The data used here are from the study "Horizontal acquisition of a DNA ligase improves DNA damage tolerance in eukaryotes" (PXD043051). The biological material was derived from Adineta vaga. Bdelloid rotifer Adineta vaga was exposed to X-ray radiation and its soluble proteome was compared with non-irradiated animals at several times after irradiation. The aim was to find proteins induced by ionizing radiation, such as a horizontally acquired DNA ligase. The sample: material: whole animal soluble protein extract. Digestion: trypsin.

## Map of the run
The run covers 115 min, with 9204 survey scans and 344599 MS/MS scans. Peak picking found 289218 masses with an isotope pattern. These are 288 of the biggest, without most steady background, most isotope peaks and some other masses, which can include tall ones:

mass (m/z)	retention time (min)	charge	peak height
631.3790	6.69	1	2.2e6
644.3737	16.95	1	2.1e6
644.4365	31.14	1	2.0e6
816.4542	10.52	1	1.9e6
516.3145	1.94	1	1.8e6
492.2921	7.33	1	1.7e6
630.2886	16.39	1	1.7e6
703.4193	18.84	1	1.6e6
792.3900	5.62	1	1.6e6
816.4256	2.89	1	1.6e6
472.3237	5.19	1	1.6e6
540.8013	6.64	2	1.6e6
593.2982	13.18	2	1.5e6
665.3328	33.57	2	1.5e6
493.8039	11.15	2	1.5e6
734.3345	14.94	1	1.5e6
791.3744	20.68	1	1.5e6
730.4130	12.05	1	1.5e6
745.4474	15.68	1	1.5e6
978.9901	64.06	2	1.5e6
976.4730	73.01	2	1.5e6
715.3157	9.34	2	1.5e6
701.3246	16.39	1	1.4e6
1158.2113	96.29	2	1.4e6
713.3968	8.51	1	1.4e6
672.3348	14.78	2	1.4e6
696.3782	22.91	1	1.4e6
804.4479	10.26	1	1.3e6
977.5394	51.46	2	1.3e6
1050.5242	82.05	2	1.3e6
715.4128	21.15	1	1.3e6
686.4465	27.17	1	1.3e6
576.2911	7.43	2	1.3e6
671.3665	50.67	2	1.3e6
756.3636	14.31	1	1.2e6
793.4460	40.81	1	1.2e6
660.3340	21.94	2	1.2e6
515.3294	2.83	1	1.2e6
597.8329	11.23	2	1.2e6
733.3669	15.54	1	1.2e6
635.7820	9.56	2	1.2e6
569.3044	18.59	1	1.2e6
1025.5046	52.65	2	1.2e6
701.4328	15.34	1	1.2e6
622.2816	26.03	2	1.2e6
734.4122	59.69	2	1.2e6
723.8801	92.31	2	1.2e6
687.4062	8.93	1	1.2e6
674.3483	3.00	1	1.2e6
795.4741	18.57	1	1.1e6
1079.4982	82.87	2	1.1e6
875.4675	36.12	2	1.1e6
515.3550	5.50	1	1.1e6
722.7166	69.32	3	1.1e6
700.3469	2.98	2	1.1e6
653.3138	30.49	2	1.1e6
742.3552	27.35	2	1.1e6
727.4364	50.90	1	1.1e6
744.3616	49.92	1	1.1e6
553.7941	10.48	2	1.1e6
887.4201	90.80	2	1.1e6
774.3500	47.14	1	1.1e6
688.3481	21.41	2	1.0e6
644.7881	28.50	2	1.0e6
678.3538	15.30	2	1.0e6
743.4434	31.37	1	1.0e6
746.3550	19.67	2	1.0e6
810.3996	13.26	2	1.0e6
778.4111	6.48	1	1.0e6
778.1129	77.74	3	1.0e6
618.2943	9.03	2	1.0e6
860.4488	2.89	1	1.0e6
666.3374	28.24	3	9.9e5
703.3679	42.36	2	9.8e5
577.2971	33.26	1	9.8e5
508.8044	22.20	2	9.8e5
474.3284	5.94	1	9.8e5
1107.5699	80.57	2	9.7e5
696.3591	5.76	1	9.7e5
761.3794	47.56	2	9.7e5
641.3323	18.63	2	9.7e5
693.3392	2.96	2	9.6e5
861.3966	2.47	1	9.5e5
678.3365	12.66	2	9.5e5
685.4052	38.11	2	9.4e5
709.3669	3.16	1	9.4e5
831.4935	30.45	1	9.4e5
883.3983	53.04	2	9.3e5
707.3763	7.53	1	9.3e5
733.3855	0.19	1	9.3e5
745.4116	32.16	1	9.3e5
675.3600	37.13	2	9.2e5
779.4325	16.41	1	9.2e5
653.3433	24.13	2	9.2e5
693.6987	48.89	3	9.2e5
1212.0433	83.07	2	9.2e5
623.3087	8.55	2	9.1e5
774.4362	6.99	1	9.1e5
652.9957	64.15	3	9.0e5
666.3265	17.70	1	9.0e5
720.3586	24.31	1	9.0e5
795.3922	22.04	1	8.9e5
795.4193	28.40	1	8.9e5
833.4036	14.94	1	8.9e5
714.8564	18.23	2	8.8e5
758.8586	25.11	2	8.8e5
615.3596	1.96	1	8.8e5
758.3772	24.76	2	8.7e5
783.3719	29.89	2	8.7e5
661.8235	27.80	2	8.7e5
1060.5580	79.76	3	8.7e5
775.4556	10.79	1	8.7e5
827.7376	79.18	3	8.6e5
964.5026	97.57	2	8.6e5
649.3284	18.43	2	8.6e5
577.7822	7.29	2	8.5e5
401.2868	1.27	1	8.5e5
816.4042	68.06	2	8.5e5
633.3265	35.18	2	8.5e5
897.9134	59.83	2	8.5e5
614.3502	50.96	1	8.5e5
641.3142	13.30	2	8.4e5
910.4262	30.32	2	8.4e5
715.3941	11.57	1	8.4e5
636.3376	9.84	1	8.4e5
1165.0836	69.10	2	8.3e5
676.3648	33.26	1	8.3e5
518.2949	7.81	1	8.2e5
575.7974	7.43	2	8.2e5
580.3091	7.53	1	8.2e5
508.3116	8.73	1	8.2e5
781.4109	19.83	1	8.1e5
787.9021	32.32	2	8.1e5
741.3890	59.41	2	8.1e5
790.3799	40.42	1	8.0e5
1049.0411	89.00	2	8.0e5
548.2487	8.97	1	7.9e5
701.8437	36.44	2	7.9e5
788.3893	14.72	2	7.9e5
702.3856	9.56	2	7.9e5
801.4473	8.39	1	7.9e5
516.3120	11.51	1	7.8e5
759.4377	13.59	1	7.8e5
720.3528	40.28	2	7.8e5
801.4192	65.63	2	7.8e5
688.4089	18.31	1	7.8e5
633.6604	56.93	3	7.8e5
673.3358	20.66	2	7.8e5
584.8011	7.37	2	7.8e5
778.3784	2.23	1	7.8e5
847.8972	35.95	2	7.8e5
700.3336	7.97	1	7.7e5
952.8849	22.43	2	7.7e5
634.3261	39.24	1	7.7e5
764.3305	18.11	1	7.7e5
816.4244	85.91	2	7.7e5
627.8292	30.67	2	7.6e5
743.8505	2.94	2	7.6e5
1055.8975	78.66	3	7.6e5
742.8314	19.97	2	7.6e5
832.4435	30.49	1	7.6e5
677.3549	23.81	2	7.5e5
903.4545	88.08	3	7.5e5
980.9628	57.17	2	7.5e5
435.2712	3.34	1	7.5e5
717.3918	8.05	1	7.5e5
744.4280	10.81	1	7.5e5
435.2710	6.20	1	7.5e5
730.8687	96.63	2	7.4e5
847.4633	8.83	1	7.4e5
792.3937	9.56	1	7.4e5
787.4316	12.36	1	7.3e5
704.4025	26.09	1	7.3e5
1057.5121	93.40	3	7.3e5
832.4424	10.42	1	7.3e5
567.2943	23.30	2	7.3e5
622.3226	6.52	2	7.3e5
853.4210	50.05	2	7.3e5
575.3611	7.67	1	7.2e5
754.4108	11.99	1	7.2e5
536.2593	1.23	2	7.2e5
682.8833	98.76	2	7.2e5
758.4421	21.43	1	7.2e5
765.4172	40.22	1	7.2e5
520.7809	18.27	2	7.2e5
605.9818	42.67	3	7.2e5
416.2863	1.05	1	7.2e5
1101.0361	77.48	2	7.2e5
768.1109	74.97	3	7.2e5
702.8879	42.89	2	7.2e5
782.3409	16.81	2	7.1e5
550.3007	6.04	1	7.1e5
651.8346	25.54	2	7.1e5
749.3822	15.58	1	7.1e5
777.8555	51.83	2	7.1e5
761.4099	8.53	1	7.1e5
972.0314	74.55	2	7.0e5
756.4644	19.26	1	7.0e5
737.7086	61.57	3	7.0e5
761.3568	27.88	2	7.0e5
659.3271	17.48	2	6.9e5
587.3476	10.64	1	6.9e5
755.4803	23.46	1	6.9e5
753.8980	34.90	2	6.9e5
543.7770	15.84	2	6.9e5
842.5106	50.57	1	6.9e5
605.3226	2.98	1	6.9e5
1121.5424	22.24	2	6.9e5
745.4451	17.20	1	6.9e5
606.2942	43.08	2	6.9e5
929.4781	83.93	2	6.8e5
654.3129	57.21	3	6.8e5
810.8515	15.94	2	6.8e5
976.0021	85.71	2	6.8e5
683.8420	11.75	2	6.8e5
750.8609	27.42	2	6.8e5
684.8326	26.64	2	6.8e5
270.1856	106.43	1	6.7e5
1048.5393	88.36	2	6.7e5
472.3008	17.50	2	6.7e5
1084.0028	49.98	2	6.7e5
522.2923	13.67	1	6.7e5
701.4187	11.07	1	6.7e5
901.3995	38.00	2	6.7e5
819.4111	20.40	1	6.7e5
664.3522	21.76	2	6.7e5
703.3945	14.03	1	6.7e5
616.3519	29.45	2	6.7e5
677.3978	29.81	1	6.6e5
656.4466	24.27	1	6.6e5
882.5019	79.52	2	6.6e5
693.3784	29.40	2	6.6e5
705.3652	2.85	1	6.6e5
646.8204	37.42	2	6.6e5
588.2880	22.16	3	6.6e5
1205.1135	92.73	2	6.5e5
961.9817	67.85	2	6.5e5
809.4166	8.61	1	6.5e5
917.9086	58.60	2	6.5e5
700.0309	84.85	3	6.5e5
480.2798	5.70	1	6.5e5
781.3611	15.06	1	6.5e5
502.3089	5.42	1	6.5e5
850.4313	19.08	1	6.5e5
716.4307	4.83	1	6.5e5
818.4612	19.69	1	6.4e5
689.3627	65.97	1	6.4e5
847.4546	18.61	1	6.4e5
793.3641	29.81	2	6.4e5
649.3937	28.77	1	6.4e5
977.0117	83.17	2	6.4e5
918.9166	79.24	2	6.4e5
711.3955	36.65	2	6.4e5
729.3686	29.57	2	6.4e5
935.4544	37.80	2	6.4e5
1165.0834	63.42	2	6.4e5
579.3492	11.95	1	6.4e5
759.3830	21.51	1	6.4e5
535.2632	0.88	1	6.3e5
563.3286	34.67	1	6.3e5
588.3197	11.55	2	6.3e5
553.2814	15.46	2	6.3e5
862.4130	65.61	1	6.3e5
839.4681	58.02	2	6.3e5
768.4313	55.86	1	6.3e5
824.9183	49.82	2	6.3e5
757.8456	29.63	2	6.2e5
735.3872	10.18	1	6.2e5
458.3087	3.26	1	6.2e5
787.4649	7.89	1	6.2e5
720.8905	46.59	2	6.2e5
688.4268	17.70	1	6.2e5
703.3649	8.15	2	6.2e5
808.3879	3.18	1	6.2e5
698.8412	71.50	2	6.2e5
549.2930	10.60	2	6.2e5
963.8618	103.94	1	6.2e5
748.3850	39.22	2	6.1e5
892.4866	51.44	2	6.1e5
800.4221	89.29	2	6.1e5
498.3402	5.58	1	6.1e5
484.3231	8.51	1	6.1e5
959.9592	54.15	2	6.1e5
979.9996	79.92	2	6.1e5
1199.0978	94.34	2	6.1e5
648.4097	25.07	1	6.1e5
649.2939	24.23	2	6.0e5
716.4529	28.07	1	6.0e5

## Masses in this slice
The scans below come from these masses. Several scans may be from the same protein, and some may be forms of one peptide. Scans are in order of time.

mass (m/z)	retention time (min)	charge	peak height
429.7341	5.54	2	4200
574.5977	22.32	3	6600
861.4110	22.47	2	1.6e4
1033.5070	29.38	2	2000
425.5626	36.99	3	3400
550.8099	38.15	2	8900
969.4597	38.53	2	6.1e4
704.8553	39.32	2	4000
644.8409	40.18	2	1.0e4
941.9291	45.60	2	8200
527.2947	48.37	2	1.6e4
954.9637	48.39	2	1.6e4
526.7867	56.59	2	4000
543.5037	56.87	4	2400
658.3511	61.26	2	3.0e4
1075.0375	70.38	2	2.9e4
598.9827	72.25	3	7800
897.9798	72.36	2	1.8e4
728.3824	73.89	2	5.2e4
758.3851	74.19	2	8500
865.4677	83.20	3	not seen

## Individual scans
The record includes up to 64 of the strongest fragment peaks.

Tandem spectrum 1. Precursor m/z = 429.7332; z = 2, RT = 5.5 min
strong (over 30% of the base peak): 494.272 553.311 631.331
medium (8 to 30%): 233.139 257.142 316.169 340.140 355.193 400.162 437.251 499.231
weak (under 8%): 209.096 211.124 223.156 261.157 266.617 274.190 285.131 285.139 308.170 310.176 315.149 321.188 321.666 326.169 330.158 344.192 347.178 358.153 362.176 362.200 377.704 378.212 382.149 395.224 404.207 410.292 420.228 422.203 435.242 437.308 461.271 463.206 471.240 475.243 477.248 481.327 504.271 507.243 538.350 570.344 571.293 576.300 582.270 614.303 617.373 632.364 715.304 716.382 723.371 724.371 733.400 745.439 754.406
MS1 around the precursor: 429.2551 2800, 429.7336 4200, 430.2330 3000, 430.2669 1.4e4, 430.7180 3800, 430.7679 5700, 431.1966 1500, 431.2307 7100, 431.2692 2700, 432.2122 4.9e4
Interpreted peaks: 274.190 = y2 +VR | 437.251 = y3 +Y | 494.272 = y4 +G | 631.331 = y5 +H | 316.169 = y5++ | 420.228 = y3-NH3 | 477.248 = y4-NH3 | 614.303 = y5-NH3 | 404.207 = b4-H2O | 308.170 = internal-LHG | 358.153 = internal-HGY
What it could be:
1. NLHGYVR (0.60)
From: Acyl-CoA dehydrogenase family member 9, mitochondrial (EDS130_LOCUS14762, A0A814GMB5, Adineta ricciae), if the peptide is right

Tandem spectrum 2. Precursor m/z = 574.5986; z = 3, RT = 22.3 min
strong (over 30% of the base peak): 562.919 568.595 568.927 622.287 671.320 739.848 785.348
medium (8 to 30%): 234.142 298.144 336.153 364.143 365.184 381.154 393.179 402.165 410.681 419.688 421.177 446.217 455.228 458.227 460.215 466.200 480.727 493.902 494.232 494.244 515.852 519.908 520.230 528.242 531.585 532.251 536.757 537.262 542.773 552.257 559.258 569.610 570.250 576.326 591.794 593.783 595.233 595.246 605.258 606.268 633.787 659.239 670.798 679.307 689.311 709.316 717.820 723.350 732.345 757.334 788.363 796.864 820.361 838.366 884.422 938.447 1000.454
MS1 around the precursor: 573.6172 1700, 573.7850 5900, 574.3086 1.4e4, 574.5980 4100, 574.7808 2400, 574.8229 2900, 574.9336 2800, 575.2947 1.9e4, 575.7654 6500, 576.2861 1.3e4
Interpreted peaks: 234.142 = y2 +SK | 365.184 = y3 +M | 494.232 = y4 +E | 622.287 = y5 +Q | 785.348 = y6 +Y | 393.179 = y6++ | 884.422 = y7 +V | 671.320 = y11++ | 739.848 = y12++ +H | 796.864 = y13++ +N | 531.585 = y13+++ | 381.154 = b3 +ENH | 595.246 = b5 +VD | 723.350 = b6 +K | 838.366 = b7 +D | 419.688 = b7++ | 679.307 = b11++ | 605.258 = y5-NH3 | 788.363 = y13-NH3++ | 820.361 = b7-H2O | 410.681 = b7-H2O++ | 460.215 = b8-H2O++ | 606.268 = b10-NH3++ | 670.798 = b11-NH3++ | 568.595 = prec-H2O+++ | 568.927 = prec-NH3+++ | 458.227 = internal-VDKD
What it could be:
1. ENHVDKDVYQEMSK (0.99)
From: Acyl-CoA dehydrogenase family member 9, mitochondrial (EDS130_LOCUS14762, A0A814GMB5, Adineta ricciae)

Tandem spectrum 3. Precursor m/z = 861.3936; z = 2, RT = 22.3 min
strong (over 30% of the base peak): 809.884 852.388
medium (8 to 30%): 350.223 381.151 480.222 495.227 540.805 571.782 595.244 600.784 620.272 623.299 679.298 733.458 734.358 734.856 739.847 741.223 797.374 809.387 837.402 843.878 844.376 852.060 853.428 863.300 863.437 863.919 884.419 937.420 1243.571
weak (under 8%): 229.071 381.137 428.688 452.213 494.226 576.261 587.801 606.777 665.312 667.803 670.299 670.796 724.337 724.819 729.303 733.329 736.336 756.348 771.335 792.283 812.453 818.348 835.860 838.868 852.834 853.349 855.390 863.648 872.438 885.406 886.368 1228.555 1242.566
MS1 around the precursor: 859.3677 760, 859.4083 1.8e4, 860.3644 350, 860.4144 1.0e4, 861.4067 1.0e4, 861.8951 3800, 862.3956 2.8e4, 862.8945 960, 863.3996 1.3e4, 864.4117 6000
Same neutral mass as scan 2, in a different charge state and at about the same time. Shared peaks include that scan's b3, b5, b11++, y4, y7 and y12++.
Interpreted peaks: 494.226 = y4 | 884.419 = y7 +VYQ | 1242.566 = y10 +DKD | 739.847 = y12++ +HV | 381.151 = b3 +ENH | 480.222 = b4 +V | 595.244 = b5 +D | 937.420 = b8 +KDV | 1228.555 = b10 +YQ | 679.298 = b11++ +E | 670.299 = b11-H2O++ | 670.796 = b11-NH3++ | 852.388 = prec-H2O++
What it could be:
1. ENHVDKDVYQEMSK (0.98)
From: Acyl-CoA dehydrogenase family member 9, mitochondrial (EDS130_LOCUS14762, A0A814GMB5, Adineta ricciae)

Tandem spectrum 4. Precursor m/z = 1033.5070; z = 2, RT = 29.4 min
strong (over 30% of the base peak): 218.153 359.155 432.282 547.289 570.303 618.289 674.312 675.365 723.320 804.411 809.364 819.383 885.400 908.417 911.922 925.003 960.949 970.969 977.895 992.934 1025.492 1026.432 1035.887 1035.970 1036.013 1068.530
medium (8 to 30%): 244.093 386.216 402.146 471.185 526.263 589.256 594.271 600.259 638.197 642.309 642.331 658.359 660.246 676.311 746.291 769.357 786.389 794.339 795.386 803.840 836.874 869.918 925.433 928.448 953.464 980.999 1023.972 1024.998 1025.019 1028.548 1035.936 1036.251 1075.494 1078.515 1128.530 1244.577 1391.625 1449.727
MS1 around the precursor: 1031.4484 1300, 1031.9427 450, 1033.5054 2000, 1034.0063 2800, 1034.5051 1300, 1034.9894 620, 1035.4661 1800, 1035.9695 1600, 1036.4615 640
Interpreted peaks: 218.153 = y2 +AK | 432.282 = y4 +TI | 675.365 = y6 +NE | 804.411 = y7 +E | 1068.530 = y9 +YT | 1449.727 = y13 | 674.312 = b7 | 885.400 = b9 +PN | 1391.625 = b13 | 786.389 = y7-H2O | 960.949 = y18-NH3++ | 600.259 = b6-NH3 | 1244.577 = b12-H2O | 809.364 = b15-NH3++ | 1024.998 = prec-NH3++ | 1025.492 = prec-NH3++ 13C
What it could be:
1. KENTGSGPNIYTENETIAK (0.90)
From: Uncharacterized protein (EDS130_LOCUS4193, A0A814E5V2, Adineta ricciae)

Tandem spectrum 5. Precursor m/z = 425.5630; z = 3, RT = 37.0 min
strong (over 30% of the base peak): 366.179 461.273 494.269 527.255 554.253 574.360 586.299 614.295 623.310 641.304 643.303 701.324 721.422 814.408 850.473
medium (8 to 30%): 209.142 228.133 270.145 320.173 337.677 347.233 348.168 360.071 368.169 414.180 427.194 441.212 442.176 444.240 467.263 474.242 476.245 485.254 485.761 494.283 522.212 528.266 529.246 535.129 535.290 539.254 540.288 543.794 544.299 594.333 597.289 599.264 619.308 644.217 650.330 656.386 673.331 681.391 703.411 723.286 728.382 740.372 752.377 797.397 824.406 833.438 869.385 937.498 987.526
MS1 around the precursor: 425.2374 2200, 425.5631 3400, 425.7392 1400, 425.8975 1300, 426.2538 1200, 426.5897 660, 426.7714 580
Interpreted peaks: 347.233 = y3 +LSK | 461.273 = y4 +N | 574.360 = y5 +I | 721.422 = y6 +F | 850.473 = y7 +E | 987.526 = y8 +H | 494.269 = y8++ | 543.794 = y9++ +V | 594.333 = y10++ +T | 554.253 = b5 | 701.324 = b6 +F | 814.408 = b7 +I | 444.240 = y4-NH3 | 703.411 = y6-H2O | 833.438 = y7-NH3 | 485.254 = y8-H2O++ | 485.761 = y8-NH3++ | 535.290 = y9-NH3++ | 270.145 = b3-H2O | 673.331 = a6 | 228.133 = internal-IN | 348.168 = internal-VHE-H2O | 366.179 = internal-VHE | 414.180 = internal-HEF | 544.299 = y9++ 13C
What it could be:
1. STVHEFINLSK (0.50)
2. STVHEFLNLSK (0.50)
The I/L forms fit the peaks equally well.
From: a variant or close relative of Uncharacterized protein (EDS130_LOCUS4193, A0A814E5V2, Adineta ricciae)

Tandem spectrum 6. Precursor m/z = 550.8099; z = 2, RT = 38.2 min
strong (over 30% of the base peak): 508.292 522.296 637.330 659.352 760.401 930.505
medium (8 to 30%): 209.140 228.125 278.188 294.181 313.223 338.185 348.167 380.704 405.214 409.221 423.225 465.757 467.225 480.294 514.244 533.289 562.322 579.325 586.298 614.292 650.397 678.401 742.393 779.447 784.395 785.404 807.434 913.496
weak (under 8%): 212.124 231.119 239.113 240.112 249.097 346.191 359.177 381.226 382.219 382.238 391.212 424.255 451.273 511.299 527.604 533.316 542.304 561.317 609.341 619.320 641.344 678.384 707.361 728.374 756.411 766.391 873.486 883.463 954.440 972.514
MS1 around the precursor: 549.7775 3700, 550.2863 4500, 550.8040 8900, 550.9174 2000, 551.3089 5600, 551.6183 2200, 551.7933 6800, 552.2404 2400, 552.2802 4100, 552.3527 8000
Interpreted peaks: 294.181 = y2 +FK | 423.225 = y3 +E | 522.296 = y4 +V | 659.352 = y5 +H | 760.401 = y6 +T | 380.704 = y6++ | 873.486 = y7 +L | 930.505 = y8 +G | 465.757 = y8++ | 579.325 = b6 | 678.401 = b7 +V | 807.434 = b8 +E | 405.214 = y3-H2O | 641.344 = y5-H2O | 742.393 = y6-H2O | 424.255 = b5-H2O | 561.317 = b6-H2O | 650.397 = a7 | 779.447 = a8 | 239.113 = internal-TH | 338.185 = internal-THV | 409.221 = internal-GLTH | 467.225 = internal-THVE
What it could be:
1. GLGLTHVEFK (0.99)
From: Acyl-CoA dehydrogenase family member 9, mitochondrial (EDS130_LOCUS14762, A0A814GMB5, Adineta ricciae)

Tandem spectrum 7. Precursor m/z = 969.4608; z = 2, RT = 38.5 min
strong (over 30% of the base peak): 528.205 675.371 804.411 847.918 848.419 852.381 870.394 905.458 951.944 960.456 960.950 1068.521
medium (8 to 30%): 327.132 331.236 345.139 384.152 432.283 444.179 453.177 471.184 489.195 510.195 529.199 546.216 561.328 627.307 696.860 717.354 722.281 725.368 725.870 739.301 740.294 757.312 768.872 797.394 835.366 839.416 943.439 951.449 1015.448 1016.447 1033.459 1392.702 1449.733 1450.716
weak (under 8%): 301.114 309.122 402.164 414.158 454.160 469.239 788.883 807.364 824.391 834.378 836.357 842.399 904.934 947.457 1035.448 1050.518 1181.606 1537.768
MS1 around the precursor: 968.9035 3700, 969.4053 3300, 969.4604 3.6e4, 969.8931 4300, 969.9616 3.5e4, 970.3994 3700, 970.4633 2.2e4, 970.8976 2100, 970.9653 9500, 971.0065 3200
Against scan 4, this peptide measures about 128.09 Da lighter. Recurring here: scan 4's y4, y6, y7, y9 and y13. Moved by the same mass: that scan's b7 to 546.216 (b6 here), b9 to 757.312 (b8 here).
Interpreted peaks: 331.236 = y3 +IAK | 432.283 = y4 +T | 561.328 = y5 +E | 675.371 = y6 +N | 804.411 = y7 +E | 905.458 = y8 +T | 1068.521 = y9 +Y | 1181.606 = y10 +I | 1392.702 = y12 +PN | 696.860 = y12++ | 1449.733 = y13 +G | 725.368 = y13++ | 768.872 = y14++ +S | 797.394 = y15++ +G | 847.918 = y16++ +T | 904.934 = y17++ +N | 345.139 = b3 +ENT | 402.164 = b4 +G | 489.195 = b5 +S | 546.216 = b6 +G | 757.312 = b8 +PN | 870.394 = b9 +I | 1033.459 = b10 +Y | 1050.518 = y9-H2O | 788.883 = y15-NH3++ | 327.132 = b3-H2O | 384.152 = b4-H2O | 471.184 = b5-H2O | 528.205 = b6-H2O | 739.301 = b8-H2O | 740.294 = b8-NH3 | 852.381 = b9-H2O | 1015.448 = b10-H2O | 842.399 = a9 | 960.456 = prec-H2O++ | 960.950 = prec-NH3++ | 848.419 = y16++ 13C | 1016.447 = b10-H2O 13C
What it could be:
1. ENTGSGPNIYTENETIAK (0.99)
From: Uncharacterized protein (EDS130_LOCUS4193, A0A814E5V2, Adineta ricciae)

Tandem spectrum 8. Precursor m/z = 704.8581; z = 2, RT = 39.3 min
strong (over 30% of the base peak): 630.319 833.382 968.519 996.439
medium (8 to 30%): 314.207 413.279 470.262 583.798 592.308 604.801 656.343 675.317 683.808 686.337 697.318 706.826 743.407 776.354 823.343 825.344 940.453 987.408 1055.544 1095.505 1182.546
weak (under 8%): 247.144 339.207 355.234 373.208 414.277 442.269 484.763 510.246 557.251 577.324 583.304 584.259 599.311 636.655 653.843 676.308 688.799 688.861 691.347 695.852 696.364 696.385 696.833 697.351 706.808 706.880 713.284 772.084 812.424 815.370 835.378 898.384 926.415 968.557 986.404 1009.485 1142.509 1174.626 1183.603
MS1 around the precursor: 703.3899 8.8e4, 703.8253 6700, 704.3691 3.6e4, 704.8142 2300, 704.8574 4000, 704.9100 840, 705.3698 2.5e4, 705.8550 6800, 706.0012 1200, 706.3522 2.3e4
Interpreted peaks: 675.317 = y5 | 776.354 = y6 +T | 833.382 = y7 +G | 996.439 = y8 +Y | 1095.505 = y9 +V | 604.801 = y10++ +L | 314.207 = b3 +SLL | 413.279 = b4 +V | 815.370 = y7-H2O | 695.852 = prec-H2O++
What it could be:
1. SLLVYGTDEQQR (0.99)
From: Acyl-CoA dehydrogenase family member 9, mitochondrial (EDS130_LOCUS14762, A0A814GMB5, Adineta ricciae)

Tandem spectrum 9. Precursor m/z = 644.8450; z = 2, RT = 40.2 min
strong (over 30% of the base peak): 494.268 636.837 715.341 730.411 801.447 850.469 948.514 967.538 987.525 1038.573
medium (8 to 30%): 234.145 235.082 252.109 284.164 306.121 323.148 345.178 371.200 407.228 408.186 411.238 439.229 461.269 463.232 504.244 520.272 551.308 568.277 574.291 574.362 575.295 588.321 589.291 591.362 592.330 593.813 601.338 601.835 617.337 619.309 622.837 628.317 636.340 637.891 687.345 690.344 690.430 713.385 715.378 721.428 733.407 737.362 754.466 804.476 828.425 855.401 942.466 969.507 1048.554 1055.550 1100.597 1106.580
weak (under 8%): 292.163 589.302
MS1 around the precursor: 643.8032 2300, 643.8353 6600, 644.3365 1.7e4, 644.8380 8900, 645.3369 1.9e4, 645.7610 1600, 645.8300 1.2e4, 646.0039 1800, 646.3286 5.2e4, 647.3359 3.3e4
Interpreted peaks: 234.145 = y2 +SK | 461.269 = y4 +NL | 574.362 = y5 +I | 721.428 = y6 +F | 850.469 = y7 +E | 987.525 = y8 +H | 494.268 = y8++ | 1100.597 = y9 +I | 601.338 = y10++ +T | 439.229 = b4 | 568.277 = b5 +E | 715.341 = b6 +F | 828.425 = b7 +I | 942.466 = b8 +N | 1055.550 = b9 +L | 969.507 = y8-H2O | 592.330 = y10-H2O++ | 284.164 = b3-H2O | 411.238 = a4 | 687.345 = a6 | 636.340 = prec-NH3++ | 504.244 = internal-EFIN | 601.835 = y10++ 13C
What it could be:
1. STIHEFINLSK (0.99)
From: a variant or close relative of Uncharacterized protein (EDS130_LOCUS4193, A0A814E5V2, Adineta ricciae)

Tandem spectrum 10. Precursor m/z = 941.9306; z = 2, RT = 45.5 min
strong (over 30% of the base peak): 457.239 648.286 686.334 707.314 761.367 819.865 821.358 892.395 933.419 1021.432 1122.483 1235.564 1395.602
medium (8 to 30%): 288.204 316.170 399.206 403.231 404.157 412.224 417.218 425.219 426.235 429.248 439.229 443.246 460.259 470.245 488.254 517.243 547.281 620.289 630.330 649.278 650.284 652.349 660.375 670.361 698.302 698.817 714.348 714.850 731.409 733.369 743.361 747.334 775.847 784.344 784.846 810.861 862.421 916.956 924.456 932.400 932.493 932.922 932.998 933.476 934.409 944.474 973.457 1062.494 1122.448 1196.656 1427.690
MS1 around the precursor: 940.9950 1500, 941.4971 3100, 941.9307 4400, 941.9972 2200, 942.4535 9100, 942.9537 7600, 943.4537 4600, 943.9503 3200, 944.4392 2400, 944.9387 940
Interpreted peaks: 288.204 = y2 +IR | 403.231 = y3 +D | 547.281 = y5 +GS | 707.314 = y6 +C[+57.0215] | 821.358 = y7 +N | 892.395 = y8 +A | 1021.432 = y9 +E | 1122.483 = y10 +T | 1235.564 = y11 +I | 1395.602 = y12 +C[+57.0215] | 698.302 = y12++ | 784.344 = y14++ +TA | 819.865 = y15++ +A | 316.170 = b3 +MIA | 417.218 = b4 +T | 488.254 = b5 +A | 648.286 = b6 +C[+57.0215] | 761.367 = b7 +I | 862.421 = b8 +T | 1062.494 = b10 +EA | 810.861 = y15-H2O++ | 399.206 = b4-H2O | 470.245 = b5-H2O | 743.361 = b7-H2O | 973.457 = b9-H2O | 460.259 = a5 | 620.289 = a6 | 733.369 = a7 | 932.922 = prec-H2O++ | 933.419 = prec-NH3++ | 404.157 = internal-ATAC[+57.0215] | 784.846 = y14++ 13C
What it could be:
1. MIATAC[+57.0215]ITEANC[+57.0215]GSDIR (0.99)
From: a variant or close relative of Acyl-CoA dehydrogenase family member 9, mitochondrial (EDS130_LOCUS14762, A0A814GMB5, Adineta ricciae)

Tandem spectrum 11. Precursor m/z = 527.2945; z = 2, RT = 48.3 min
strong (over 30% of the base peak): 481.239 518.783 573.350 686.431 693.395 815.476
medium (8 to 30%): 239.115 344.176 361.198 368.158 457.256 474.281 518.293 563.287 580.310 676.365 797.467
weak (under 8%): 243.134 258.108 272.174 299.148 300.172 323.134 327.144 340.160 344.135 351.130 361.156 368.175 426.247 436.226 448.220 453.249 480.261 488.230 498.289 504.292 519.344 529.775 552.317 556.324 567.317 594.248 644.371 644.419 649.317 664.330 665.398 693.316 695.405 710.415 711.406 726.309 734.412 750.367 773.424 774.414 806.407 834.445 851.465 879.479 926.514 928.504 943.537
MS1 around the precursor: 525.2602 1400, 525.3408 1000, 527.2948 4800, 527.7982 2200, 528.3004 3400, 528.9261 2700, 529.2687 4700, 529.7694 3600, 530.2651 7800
Interpreted peaks: -
What it could be: unassigned

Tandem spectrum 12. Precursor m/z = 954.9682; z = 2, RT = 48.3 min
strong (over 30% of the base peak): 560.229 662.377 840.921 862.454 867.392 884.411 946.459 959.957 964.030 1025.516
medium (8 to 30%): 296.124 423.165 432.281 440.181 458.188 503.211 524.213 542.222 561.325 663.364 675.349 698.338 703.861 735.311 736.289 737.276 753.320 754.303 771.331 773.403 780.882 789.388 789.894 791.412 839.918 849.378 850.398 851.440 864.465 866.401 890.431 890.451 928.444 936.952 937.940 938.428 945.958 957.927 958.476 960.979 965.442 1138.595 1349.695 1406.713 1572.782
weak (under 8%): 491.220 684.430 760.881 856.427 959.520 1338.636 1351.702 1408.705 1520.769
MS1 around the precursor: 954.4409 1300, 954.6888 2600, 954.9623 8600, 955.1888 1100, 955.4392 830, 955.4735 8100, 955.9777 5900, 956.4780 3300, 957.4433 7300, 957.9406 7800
Interpreted peaks: 432.281 = y4 | 662.377 = y6 +SE[+14.0157] | 791.412 = y7 +E | 862.454 = y8 +A | 1025.516 = y9 +Y | 1138.595 = y10 +I | 1349.695 = y12 +PN | 675.349 = y12++ | 1406.713 = y13 +G | 703.861 = y13++ | 503.211 = b5 | 560.229 = b6 +G | 771.331 = b8 +PN | 884.411 = b9 +I | 773.403 = y7-H2O | 542.222 = b6-H2O | 753.320 = b8-H2O | 754.303 = b8-NH3 | 866.401 = b9-H2O | 867.392 = b9-NH3 | 945.958 = prec-H2O++ | 946.459 = prec-NH3++
What it could be:
1. E[+14.0157]NTGSGPNIYAESE[+14.0157]TIAK (0.30)
2. E[+14.0157]NTGSGPNIYAE[+14.0157]SETIAK (0.05)
Too few site-determining ions to place the modification firmly.
From: a variant or close relative of Uncharacterized protein (EDS130_LOCUS4193, A0A814E5V2, Adineta ricciae), if the peptide is right

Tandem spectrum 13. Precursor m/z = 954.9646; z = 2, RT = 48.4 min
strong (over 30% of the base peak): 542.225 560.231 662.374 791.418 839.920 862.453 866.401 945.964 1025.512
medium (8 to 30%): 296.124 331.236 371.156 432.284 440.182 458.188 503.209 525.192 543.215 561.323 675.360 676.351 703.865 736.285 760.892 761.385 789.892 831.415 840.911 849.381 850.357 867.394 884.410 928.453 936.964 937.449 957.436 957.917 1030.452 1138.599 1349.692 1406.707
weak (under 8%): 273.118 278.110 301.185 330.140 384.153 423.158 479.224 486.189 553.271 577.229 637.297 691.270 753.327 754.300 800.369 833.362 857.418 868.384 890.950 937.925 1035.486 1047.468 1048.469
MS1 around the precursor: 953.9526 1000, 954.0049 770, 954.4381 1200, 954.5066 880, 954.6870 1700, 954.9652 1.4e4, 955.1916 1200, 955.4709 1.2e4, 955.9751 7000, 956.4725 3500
Interpreted peaks: 331.236 = y3 +IAK | 432.284 = y4 +T | 662.374 = y6 +SE[+14.0157] | 791.418 = y7 +E | 862.453 = y8 +A | 1025.512 = y9 +Y | 1138.599 = y10 +I | 1349.692 = y12 +PN | 675.360 = y12++ | 1406.707 = y13 +G | 703.865 = y13++ | 503.209 = b5 | 560.231 = b6 +G | 884.410 = b9 +PNI | 1047.468 = b10 +Y | 486.189 = b5-NH3 | 542.225 = b6-H2O | 543.215 = b6-NH3 | 753.327 = b8-H2O | 754.300 = b8-NH3 | 866.401 = b9-H2O | 867.394 = b9-NH3 | 1030.452 = b10-NH3 | 945.964 = prec-H2O++ | 273.118 = internal-NTG | 1048.469 = b10 13C
What it could be:
1. E[+14.0157]NTGSGPNIYAESE[+14.0157]TIAK (0.70)
2. E[+14.0157]NTGSGPNIYAE[+14.0157]SETIAK (0.05)
Too few site-determining ions to place the modification firmly.
From: a variant or close relative of Uncharacterized protein (EDS130_LOCUS4193, A0A814E5V2, Adineta ricciae), if the peptide is right

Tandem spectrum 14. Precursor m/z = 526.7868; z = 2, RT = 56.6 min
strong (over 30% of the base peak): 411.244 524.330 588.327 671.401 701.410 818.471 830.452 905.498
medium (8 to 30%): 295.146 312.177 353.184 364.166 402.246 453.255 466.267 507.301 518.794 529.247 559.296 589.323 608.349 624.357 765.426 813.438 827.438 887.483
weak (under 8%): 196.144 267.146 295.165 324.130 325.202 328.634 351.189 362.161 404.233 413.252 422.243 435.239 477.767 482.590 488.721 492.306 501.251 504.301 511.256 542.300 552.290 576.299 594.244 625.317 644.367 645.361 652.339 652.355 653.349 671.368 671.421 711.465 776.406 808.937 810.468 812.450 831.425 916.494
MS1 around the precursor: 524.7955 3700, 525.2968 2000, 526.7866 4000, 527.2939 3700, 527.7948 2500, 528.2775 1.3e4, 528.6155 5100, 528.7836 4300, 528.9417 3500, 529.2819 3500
Interpreted peaks: 312.177 = y2 +HR | 411.244 = y3 +V | 524.330 = y4 +L | 671.401 = y5 +F | 818.471 = y6 +F | 905.498 = y7 +S | 453.255 = y7++ | 529.247 = b4 | 295.146 = y2-NH3 | 507.301 = y4-NH3 | 887.483 = y7-H2O | 364.166 = b3-H2O | 501.251 = a4
What it could be:
1. FSFFLVHR (0.99)
From: Acyl-CoA dehydrogenase family member 9, mitochondrial (EDS130_LOCUS14762, A0A814GMB5, Adineta ricciae)

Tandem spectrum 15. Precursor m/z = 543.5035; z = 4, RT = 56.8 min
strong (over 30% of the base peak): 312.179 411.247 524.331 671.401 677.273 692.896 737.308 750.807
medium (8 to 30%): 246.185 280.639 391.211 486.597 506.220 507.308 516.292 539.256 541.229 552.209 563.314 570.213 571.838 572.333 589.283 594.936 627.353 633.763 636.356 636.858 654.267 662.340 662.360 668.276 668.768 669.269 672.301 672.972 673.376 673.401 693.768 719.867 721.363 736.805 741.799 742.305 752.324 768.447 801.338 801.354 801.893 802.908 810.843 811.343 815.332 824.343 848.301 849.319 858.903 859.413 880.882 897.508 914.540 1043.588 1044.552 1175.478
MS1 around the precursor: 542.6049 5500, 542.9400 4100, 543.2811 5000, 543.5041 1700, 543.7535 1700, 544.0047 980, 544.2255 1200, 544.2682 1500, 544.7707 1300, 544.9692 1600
Compared with scan 14, this peptide measures about 1118.43 Da heavier. The peaks in common include that scan's y2, y3, y4 and y5.
Interpreted peaks: 312.179 = y2 +HR | 411.247 = y3 +V | 524.331 = y4 +L | 671.401 = y5 +F | 662.360 = y10++ | 719.867 = y11++ +D | 570.213 = b5 | 848.301 = b7 +YD | 633.763 = b10++ +DRF | 677.273 = b11++ +S | 750.807 = b12++ +F | 824.343 = b13++ +F | 880.882 = b14++ +L | 507.308 = y4-NH3 | 552.209 = b5-H2O | 741.799 = b12-H2O++ | 815.332 = b13-H2O++ | 391.211 = internal-RFS
What it could be:
1. HTSEDYDDRFSFFLVHR (0.99)
From: a variant or close relative of Acyl-CoA dehydrogenase family member 9, mitochondrial (EDS130_LOCUS14762, A0A814GMB5, Adineta ricciae)

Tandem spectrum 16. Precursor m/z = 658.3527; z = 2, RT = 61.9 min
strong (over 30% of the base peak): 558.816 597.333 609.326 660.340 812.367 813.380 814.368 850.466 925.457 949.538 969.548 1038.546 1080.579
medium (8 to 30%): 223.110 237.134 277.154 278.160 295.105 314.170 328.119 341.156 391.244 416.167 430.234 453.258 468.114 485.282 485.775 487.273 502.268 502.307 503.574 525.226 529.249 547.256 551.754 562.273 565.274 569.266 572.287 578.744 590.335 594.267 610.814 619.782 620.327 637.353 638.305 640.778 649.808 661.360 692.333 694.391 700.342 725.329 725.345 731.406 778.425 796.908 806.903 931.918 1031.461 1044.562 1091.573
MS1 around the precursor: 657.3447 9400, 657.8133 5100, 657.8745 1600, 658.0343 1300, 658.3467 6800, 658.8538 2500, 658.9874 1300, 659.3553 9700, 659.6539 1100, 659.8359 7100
Interpreted peaks: -
What it could be: unknown

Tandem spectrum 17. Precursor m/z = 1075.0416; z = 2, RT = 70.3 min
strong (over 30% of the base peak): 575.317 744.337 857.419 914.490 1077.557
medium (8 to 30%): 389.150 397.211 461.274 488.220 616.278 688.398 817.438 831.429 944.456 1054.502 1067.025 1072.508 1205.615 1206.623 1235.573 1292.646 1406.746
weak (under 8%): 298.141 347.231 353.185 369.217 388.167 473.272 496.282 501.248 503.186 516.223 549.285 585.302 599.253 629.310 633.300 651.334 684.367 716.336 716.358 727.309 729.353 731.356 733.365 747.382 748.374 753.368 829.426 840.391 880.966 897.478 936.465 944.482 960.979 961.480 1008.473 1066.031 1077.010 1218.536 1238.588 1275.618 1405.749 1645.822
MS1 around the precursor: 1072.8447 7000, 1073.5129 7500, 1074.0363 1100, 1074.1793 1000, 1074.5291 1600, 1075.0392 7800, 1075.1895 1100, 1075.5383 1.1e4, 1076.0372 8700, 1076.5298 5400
Interpreted peaks: 347.231 = y3 +SIK | 461.274 = y4 +N | 575.317 = y5 +N | 688.398 = y6 +I | 817.438 = y7 +E | 914.490 = y8 +P | 1077.557 = y9 +Y | 1205.615 = y10 +Q | 1292.646 = y11 +S | 1405.749 = y12 +L | 831.429 = y14++ +QQ | 880.966 = y15++ +V | 960.979 = y16++ +C[+57.0215] | 389.150 = b3 +DIC[+57.0215] | 488.220 = b4 +V | 616.278 = b5 +Q | 744.337 = b6 +Q | 857.419 = b7 +L | 944.456 = b8 +S | 1072.508 = b9 +Q | 1235.573 = b10 +Y | 897.478 = y8-NH3 | 1275.618 = y11-NH3 | 599.253 = b5-NH3 | 727.309 = b6-NH3 | 840.391 = b7-NH3 | 1054.502 = b9-H2O | 1218.536 = b10-NH3 | 716.336 = a6 | 829.426 = a7 | 1066.031 = prec-H2O++ | 388.167 = internal-C[+57.0215]VQ | 501.248 = internal-IC[+57.0215]VQ | 516.223 = internal-C[+57.0215]VQQ | 961.480 = y16++ 13C | 1206.623 = y10 13C
What it could be:
1. DIC[+57.0215]VQQLSQYPEINNSIK (0.99)
From: a variant or close relative of Uncharacterized protein (EDS130_LOCUS4193, A0A814E5V2, Adineta ricciae)

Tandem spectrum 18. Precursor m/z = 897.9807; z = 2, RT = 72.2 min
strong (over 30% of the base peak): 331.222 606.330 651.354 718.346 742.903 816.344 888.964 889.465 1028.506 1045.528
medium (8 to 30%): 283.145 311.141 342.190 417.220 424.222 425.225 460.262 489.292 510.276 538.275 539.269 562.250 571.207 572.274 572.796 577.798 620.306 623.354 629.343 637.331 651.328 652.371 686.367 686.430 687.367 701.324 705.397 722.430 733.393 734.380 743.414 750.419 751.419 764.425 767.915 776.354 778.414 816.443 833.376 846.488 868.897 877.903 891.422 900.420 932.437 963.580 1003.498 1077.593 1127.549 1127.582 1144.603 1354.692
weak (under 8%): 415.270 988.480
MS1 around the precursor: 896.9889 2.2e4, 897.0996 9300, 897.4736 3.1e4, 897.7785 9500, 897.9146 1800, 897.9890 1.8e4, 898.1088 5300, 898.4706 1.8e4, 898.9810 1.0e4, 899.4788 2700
Interpreted peaks: 331.222 = y2 +RR | 460.262 = y3 +E | 718.346 = y5 +EE | 833.376 = y6 +D | 932.437 = y7 +V | 1045.528 = y8 +L | 1144.603 = y9 +V | 572.796 = y9++ | 629.343 = y10++ +L | 686.367 = y11++ +N | 742.903 = y12++ +L | 816.443 = y13++ +F | 311.141 = b2 +YF | 424.222 = b3 +L | 538.275 = b4 +N | 651.354 = b5 +L | 750.419 = b6 +V | 1077.593 = b9 +LVD | 572.274 = y4-NH3 | 701.324 = y5-NH3 | 816.344 = y6-NH3 | 1028.506 = y8-NH3 | 1127.582 = y9-NH3 | 1354.692 = y11-NH3 | 734.380 = y12-NH3++ | 733.393 = b6-NH3 | 846.488 = b7-NH3 | 283.145 = a2 | 623.354 = a5 | 888.964 = prec-H2O++ | 889.465 = prec-NH3++
What it could be:
1. YFLNLVLVDEEERR (0.99)
From: Uncharacterized protein (EDS130_LOCUS4193, A0A814E5V2, Adineta ricciae)

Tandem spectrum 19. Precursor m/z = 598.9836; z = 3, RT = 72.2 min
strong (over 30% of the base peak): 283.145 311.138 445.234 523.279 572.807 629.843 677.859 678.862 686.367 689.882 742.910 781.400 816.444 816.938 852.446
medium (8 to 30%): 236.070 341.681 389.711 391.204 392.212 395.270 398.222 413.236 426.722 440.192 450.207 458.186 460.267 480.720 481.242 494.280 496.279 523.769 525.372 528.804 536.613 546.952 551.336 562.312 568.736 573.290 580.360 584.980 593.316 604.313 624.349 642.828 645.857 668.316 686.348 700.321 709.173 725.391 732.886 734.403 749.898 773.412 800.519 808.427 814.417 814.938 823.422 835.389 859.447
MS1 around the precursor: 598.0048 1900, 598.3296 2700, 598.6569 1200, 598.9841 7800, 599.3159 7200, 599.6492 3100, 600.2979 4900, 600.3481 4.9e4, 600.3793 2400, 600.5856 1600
The same neutral mass as scan 18, in a different charge state and at about the same time. Recurring here: scan 18's b2, y3, y9++, y11++, y12++ and y13++.
Interpreted peaks: 460.267 = y3 +ERR | 572.807 = y9++ | 686.367 = y11++ +NL | 742.910 = y12++ +L | 816.444 = y13++ +F | 311.138 = b2 +YF | 677.859 = y11-NH3++ | 734.403 = y12-NH3++ | 283.145 = a2 | 593.316 = prec-NH3+++
What it could be:
1. YFLNLVLVDEEERR (0.90)
From: Uncharacterized protein (EDS130_LOCUS4193, A0A814E5V2, Adineta ricciae)

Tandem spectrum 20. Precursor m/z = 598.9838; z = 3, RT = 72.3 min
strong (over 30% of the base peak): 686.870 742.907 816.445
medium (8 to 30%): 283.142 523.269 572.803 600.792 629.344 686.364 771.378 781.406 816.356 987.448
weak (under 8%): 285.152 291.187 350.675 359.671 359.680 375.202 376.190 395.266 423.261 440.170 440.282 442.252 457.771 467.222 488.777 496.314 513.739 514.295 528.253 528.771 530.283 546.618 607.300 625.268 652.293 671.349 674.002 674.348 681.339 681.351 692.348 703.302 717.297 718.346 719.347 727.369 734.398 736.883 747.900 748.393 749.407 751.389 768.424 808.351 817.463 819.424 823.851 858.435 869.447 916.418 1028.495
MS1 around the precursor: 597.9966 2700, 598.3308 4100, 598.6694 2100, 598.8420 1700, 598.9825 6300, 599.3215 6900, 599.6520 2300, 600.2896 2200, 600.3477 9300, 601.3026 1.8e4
The same precursor as scan 19 and at about the same time. Shared peaks include scan 19's y9++, y11++, y12++ and y13++.
Interpreted peaks: 718.346 = y5 | 359.680 = y5++ | 523.269 = y8++ +LVD | 572.803 = y9++ +V | 629.344 = y10++ +L | 686.364 = y11++ +N | 742.907 = y12++ +L | 816.445 = y13++ +F | 442.252 = y3-H2O | 350.675 = y5-H2O++ | 816.356 = y6-NH3 | 1028.495 = y8-NH3 | 734.398 = y12-NH3++ | 283.142 = a2 | 375.202 = internal-FLN | 686.870 = y11++ 13C
What it could be:
1. YFLNLVLVDEEERR (0.99)
From: Uncharacterized protein (EDS130_LOCUS4193, A0A814E5V2, Adineta ricciae)

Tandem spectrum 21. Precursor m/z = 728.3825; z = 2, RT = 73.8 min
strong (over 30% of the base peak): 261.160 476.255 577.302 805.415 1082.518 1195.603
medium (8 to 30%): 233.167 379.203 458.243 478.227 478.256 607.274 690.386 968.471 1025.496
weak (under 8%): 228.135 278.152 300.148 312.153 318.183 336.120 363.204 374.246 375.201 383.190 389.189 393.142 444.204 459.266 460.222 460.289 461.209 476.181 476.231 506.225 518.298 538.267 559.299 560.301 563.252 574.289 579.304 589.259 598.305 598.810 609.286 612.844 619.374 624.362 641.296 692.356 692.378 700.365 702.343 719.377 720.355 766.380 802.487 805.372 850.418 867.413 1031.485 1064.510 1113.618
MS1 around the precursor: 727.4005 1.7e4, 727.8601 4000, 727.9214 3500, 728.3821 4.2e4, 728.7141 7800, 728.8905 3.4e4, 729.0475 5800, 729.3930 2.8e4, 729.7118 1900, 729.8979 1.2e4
Interpreted peaks: 278.152 = y2 +MK | 379.203 = y3 +T | 476.255 = y4 +P | 577.302 = y5 +T | 690.386 = y6 +L | 805.415 = y7 +D | 968.471 = y8 +Y | 1025.496 = y9 +G | 1082.518 = y10 +G | 1195.603 = y11 +L | 598.305 = y11++ | 261.160 = b2 +LF | 374.246 = b3 +L | 766.380 = b7 | 458.243 = y4-H2O | 559.299 = y5-H2O | 476.231 = y8-NH3++ | 1064.510 = y10-H2O | 233.167 = a2 | 719.377 = prec-H2O++ | 228.135 = internal-LGG | 318.183 = internal-FLG | 336.120 = internal-GYD | 375.201 = internal-FLGG | 393.142 = internal-GGYD | 598.810 = y11++ 13C
What it could be:
1. LFLGGYDLTPTMK (0.99)
From: Uncharacterized protein (EDS130_LOCUS4193, A0A814E5V2, Adineta ricciae)

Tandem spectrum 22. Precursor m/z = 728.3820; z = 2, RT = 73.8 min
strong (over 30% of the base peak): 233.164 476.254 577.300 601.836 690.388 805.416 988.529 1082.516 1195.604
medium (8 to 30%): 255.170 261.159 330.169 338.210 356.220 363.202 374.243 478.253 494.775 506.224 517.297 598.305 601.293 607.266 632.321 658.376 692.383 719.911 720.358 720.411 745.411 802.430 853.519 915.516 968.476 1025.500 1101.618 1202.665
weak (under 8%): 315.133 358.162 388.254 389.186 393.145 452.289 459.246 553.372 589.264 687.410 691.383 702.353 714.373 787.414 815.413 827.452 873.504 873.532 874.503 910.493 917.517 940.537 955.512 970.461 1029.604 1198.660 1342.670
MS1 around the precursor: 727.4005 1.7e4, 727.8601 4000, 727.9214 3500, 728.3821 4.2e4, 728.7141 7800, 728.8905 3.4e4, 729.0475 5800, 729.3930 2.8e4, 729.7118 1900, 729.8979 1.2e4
Same precursor as scan 21 and at about the same time. Recurring here: that scan's y5, y6, y7, y8, y9, y10, y11 and y11++.
Interpreted peaks: 476.254 = y4 | 577.300 = y5 +T | 690.388 = y6 +L | 805.416 = y7 +D | 968.476 = y8 +Y | 1025.500 = y9 +G | 1082.516 = y10 +G | 1195.604 = y11 +L | 598.305 = y11++ | 1342.670 = y12 +F | 261.159 = b2 +LF | 374.243 = b3 +L | 233.164 = a2 | 330.169 = internal-DLT
What it could be:
1. LFLGGYDLTPTMK (0.99)
From: Uncharacterized protein (EDS130_LOCUS4193, A0A814E5V2, Adineta ricciae)

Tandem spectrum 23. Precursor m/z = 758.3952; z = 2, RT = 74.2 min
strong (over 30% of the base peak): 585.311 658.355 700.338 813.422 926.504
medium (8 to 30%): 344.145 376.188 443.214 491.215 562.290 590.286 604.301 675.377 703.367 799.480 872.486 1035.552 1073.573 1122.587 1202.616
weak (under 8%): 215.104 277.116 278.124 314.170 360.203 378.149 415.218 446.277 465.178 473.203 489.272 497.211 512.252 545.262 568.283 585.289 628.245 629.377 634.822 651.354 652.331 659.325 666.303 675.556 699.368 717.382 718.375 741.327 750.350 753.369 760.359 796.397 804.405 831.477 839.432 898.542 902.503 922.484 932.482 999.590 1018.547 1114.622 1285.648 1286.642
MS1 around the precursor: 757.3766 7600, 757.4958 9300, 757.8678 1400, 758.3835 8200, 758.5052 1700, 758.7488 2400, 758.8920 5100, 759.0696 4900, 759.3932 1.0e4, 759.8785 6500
Interpreted peaks: 360.203 = y3 +GQR | 585.311 = y5 +PQ | 700.338 = y6 +D | 813.422 = y7 +L | 926.504 = y8 +L | 1073.573 = y9 +F | 1202.616 = y10 +E | 651.354 = y11++ +V | 215.104 = b2 +VD | 314.170 = b3 +V | 443.214 = b4 +E | 590.286 = b5 +F | 703.367 = b6 +L | 568.283 = y5-NH3 | 796.397 = y7-NH3 | 415.218 = a4 | 562.290 = a5 | 344.145 = internal-DVE | 376.188 = internal-VEF | 489.272 = internal-VEFL | 491.215 = internal-DVEF
What it could be:
1. VDVEFLLDPQGQR (0.98)
From: a variant or close relative of Uncharacterized protein (EDS130_LOCUS4193, A0A814E5V2, Adineta ricciae)

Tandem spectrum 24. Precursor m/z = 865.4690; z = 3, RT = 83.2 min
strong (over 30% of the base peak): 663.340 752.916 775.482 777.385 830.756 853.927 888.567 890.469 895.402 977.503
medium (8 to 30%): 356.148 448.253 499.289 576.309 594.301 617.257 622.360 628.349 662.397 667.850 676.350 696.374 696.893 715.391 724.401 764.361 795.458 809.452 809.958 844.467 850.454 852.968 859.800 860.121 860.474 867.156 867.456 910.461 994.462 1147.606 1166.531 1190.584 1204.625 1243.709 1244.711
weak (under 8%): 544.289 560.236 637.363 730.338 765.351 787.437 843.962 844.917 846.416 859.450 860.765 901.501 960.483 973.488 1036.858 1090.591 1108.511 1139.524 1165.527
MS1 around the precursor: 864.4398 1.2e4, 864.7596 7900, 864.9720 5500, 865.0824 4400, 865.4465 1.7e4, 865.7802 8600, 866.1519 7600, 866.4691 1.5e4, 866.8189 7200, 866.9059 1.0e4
Interpreted peaks: 448.253 = y4 | 576.309 = y5 +Q | 663.340 = y6 +S | 777.385 = y7 +N | 890.469 = y8 +L | 977.503 = y9 +S | 1090.591 = y10 +L | 1147.606 = y11 +G | 1204.625 = y12 +G | 676.350 = y13++ +F | 853.927 = y16++ +PEE | 910.461 = y17++ +I | 960.483 = y9-NH3 | 594.301 = y12-NH3++ | 844.917 = y16-H2O++ | 844.467 = b16-NH3++ | 859.800 = prec-NH3+++ | 560.236 = internal-PEEFG | 617.257 = internal-PEEFGG
What it could be:
1. LKLHGLIIPEEFGGLSLNSQSSVR (0.90)
From: Acyl-CoA dehydrogenase family member 9, mitochondrial (EDS130_LOCUS14762, A0A814GMB5, Adineta ricciae)

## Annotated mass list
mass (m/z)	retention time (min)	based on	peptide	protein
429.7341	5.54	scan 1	NLHGYVR (uncertain)	Acyl-CoA dehydrogenase family member 9, mitochondrial (A0A814GMB5), if the peptide is right
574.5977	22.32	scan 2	ENHVDKDVYQEMSK	Acyl-CoA dehydrogenase family member 9, mitochondrial (A0A814GMB5)
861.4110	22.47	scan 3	ENHVDKDVYQEMSK	Acyl-CoA dehydrogenase family member 9, mitochondrial (A0A814GMB5)
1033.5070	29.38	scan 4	KENTGSGPNIYTENETIAK	Uncharacterized protein (A0A814E5V2)
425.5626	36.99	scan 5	STVHEFINLSK (I or L uncertain)	a variant or close relative of Uncharacterized protein (A0A814E5V2)
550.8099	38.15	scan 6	GLGLTHVEFK	Acyl-CoA dehydrogenase family member 9, mitochondrial (A0A814GMB5)
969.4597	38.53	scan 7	ENTGSGPNIYTENETIAK	Uncharacterized protein (A0A814E5V2)
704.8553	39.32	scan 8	SLLVYGTDEQQR	Acyl-CoA dehydrogenase family member 9, mitochondrial (A0A814GMB5)
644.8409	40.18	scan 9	STIHEFINLSK	a variant or close relative of Uncharacterized protein (A0A814E5V2)
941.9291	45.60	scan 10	MIATAC[+57.0215]ITEANC[+57.0215]GSDIR	a variant or close relative of Acyl-CoA dehydrogenase family member 9, mitochondrial (A0A814GMB5)
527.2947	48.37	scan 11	unknown	-
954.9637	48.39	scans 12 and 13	E[+14.0157]NTGSGPNIYAESE[+14.0157]TIAK (uncertain)	a variant or close relative of Uncharacterized protein (A0A814E5V2), if the peptide is right
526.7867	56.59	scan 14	FSFFLVHR	Acyl-CoA dehydrogenase family member 9, mitochondrial (A0A814GMB5)
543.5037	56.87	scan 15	HTSEDYDDRFSFFLVHR	a variant or close relative of Acyl-CoA dehydrogenase family member 9, mitochondrial (A0A814GMB5)
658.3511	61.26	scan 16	unknown	-
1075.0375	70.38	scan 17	DIC[+57.0215]VQQLSQYPEINNSIK	a variant or close relative of Uncharacterized protein (A0A814E5V2)
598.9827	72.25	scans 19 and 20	YFLNLVLVDEEERR	Uncharacterized protein (A0A814E5V2)
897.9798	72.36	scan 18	YFLNLVLVDEEERR	Uncharacterized protein (A0A814E5V2)
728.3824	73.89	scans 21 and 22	LFLGGYDLTPTMK	Uncharacterized protein (A0A814E5V2)
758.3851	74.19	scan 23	VDVEFLLDPQGQR	a variant or close relative of Uncharacterized protein (A0A814E5V2)
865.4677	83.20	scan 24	LKLHGLIIPEEFGGLSLNSQSSVR	Acyl-CoA dehydrogenase family member 9, mitochondrial (A0A814GMB5)

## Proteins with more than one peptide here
- Scans 2, 3, 6, 8, 10, 14, 15 and 24: 7 peptides of Acyl-CoA dehydrogenase family member 9, mitochondrial (EDS130_LOCUS14762, A0A814GMB5, Adineta ricciae) or of its close relatives. Scan 1 may belong here too.
- Scans 4, 5, 7, 9, 17, 18, 19, 20, 21, 22 and 23: 8 peptides of Uncharacterized protein (EDS130_LOCUS4193, A0A814E5V2, Adineta ricciae) or of its close relatives. Scans 12 and 13 may belong here too.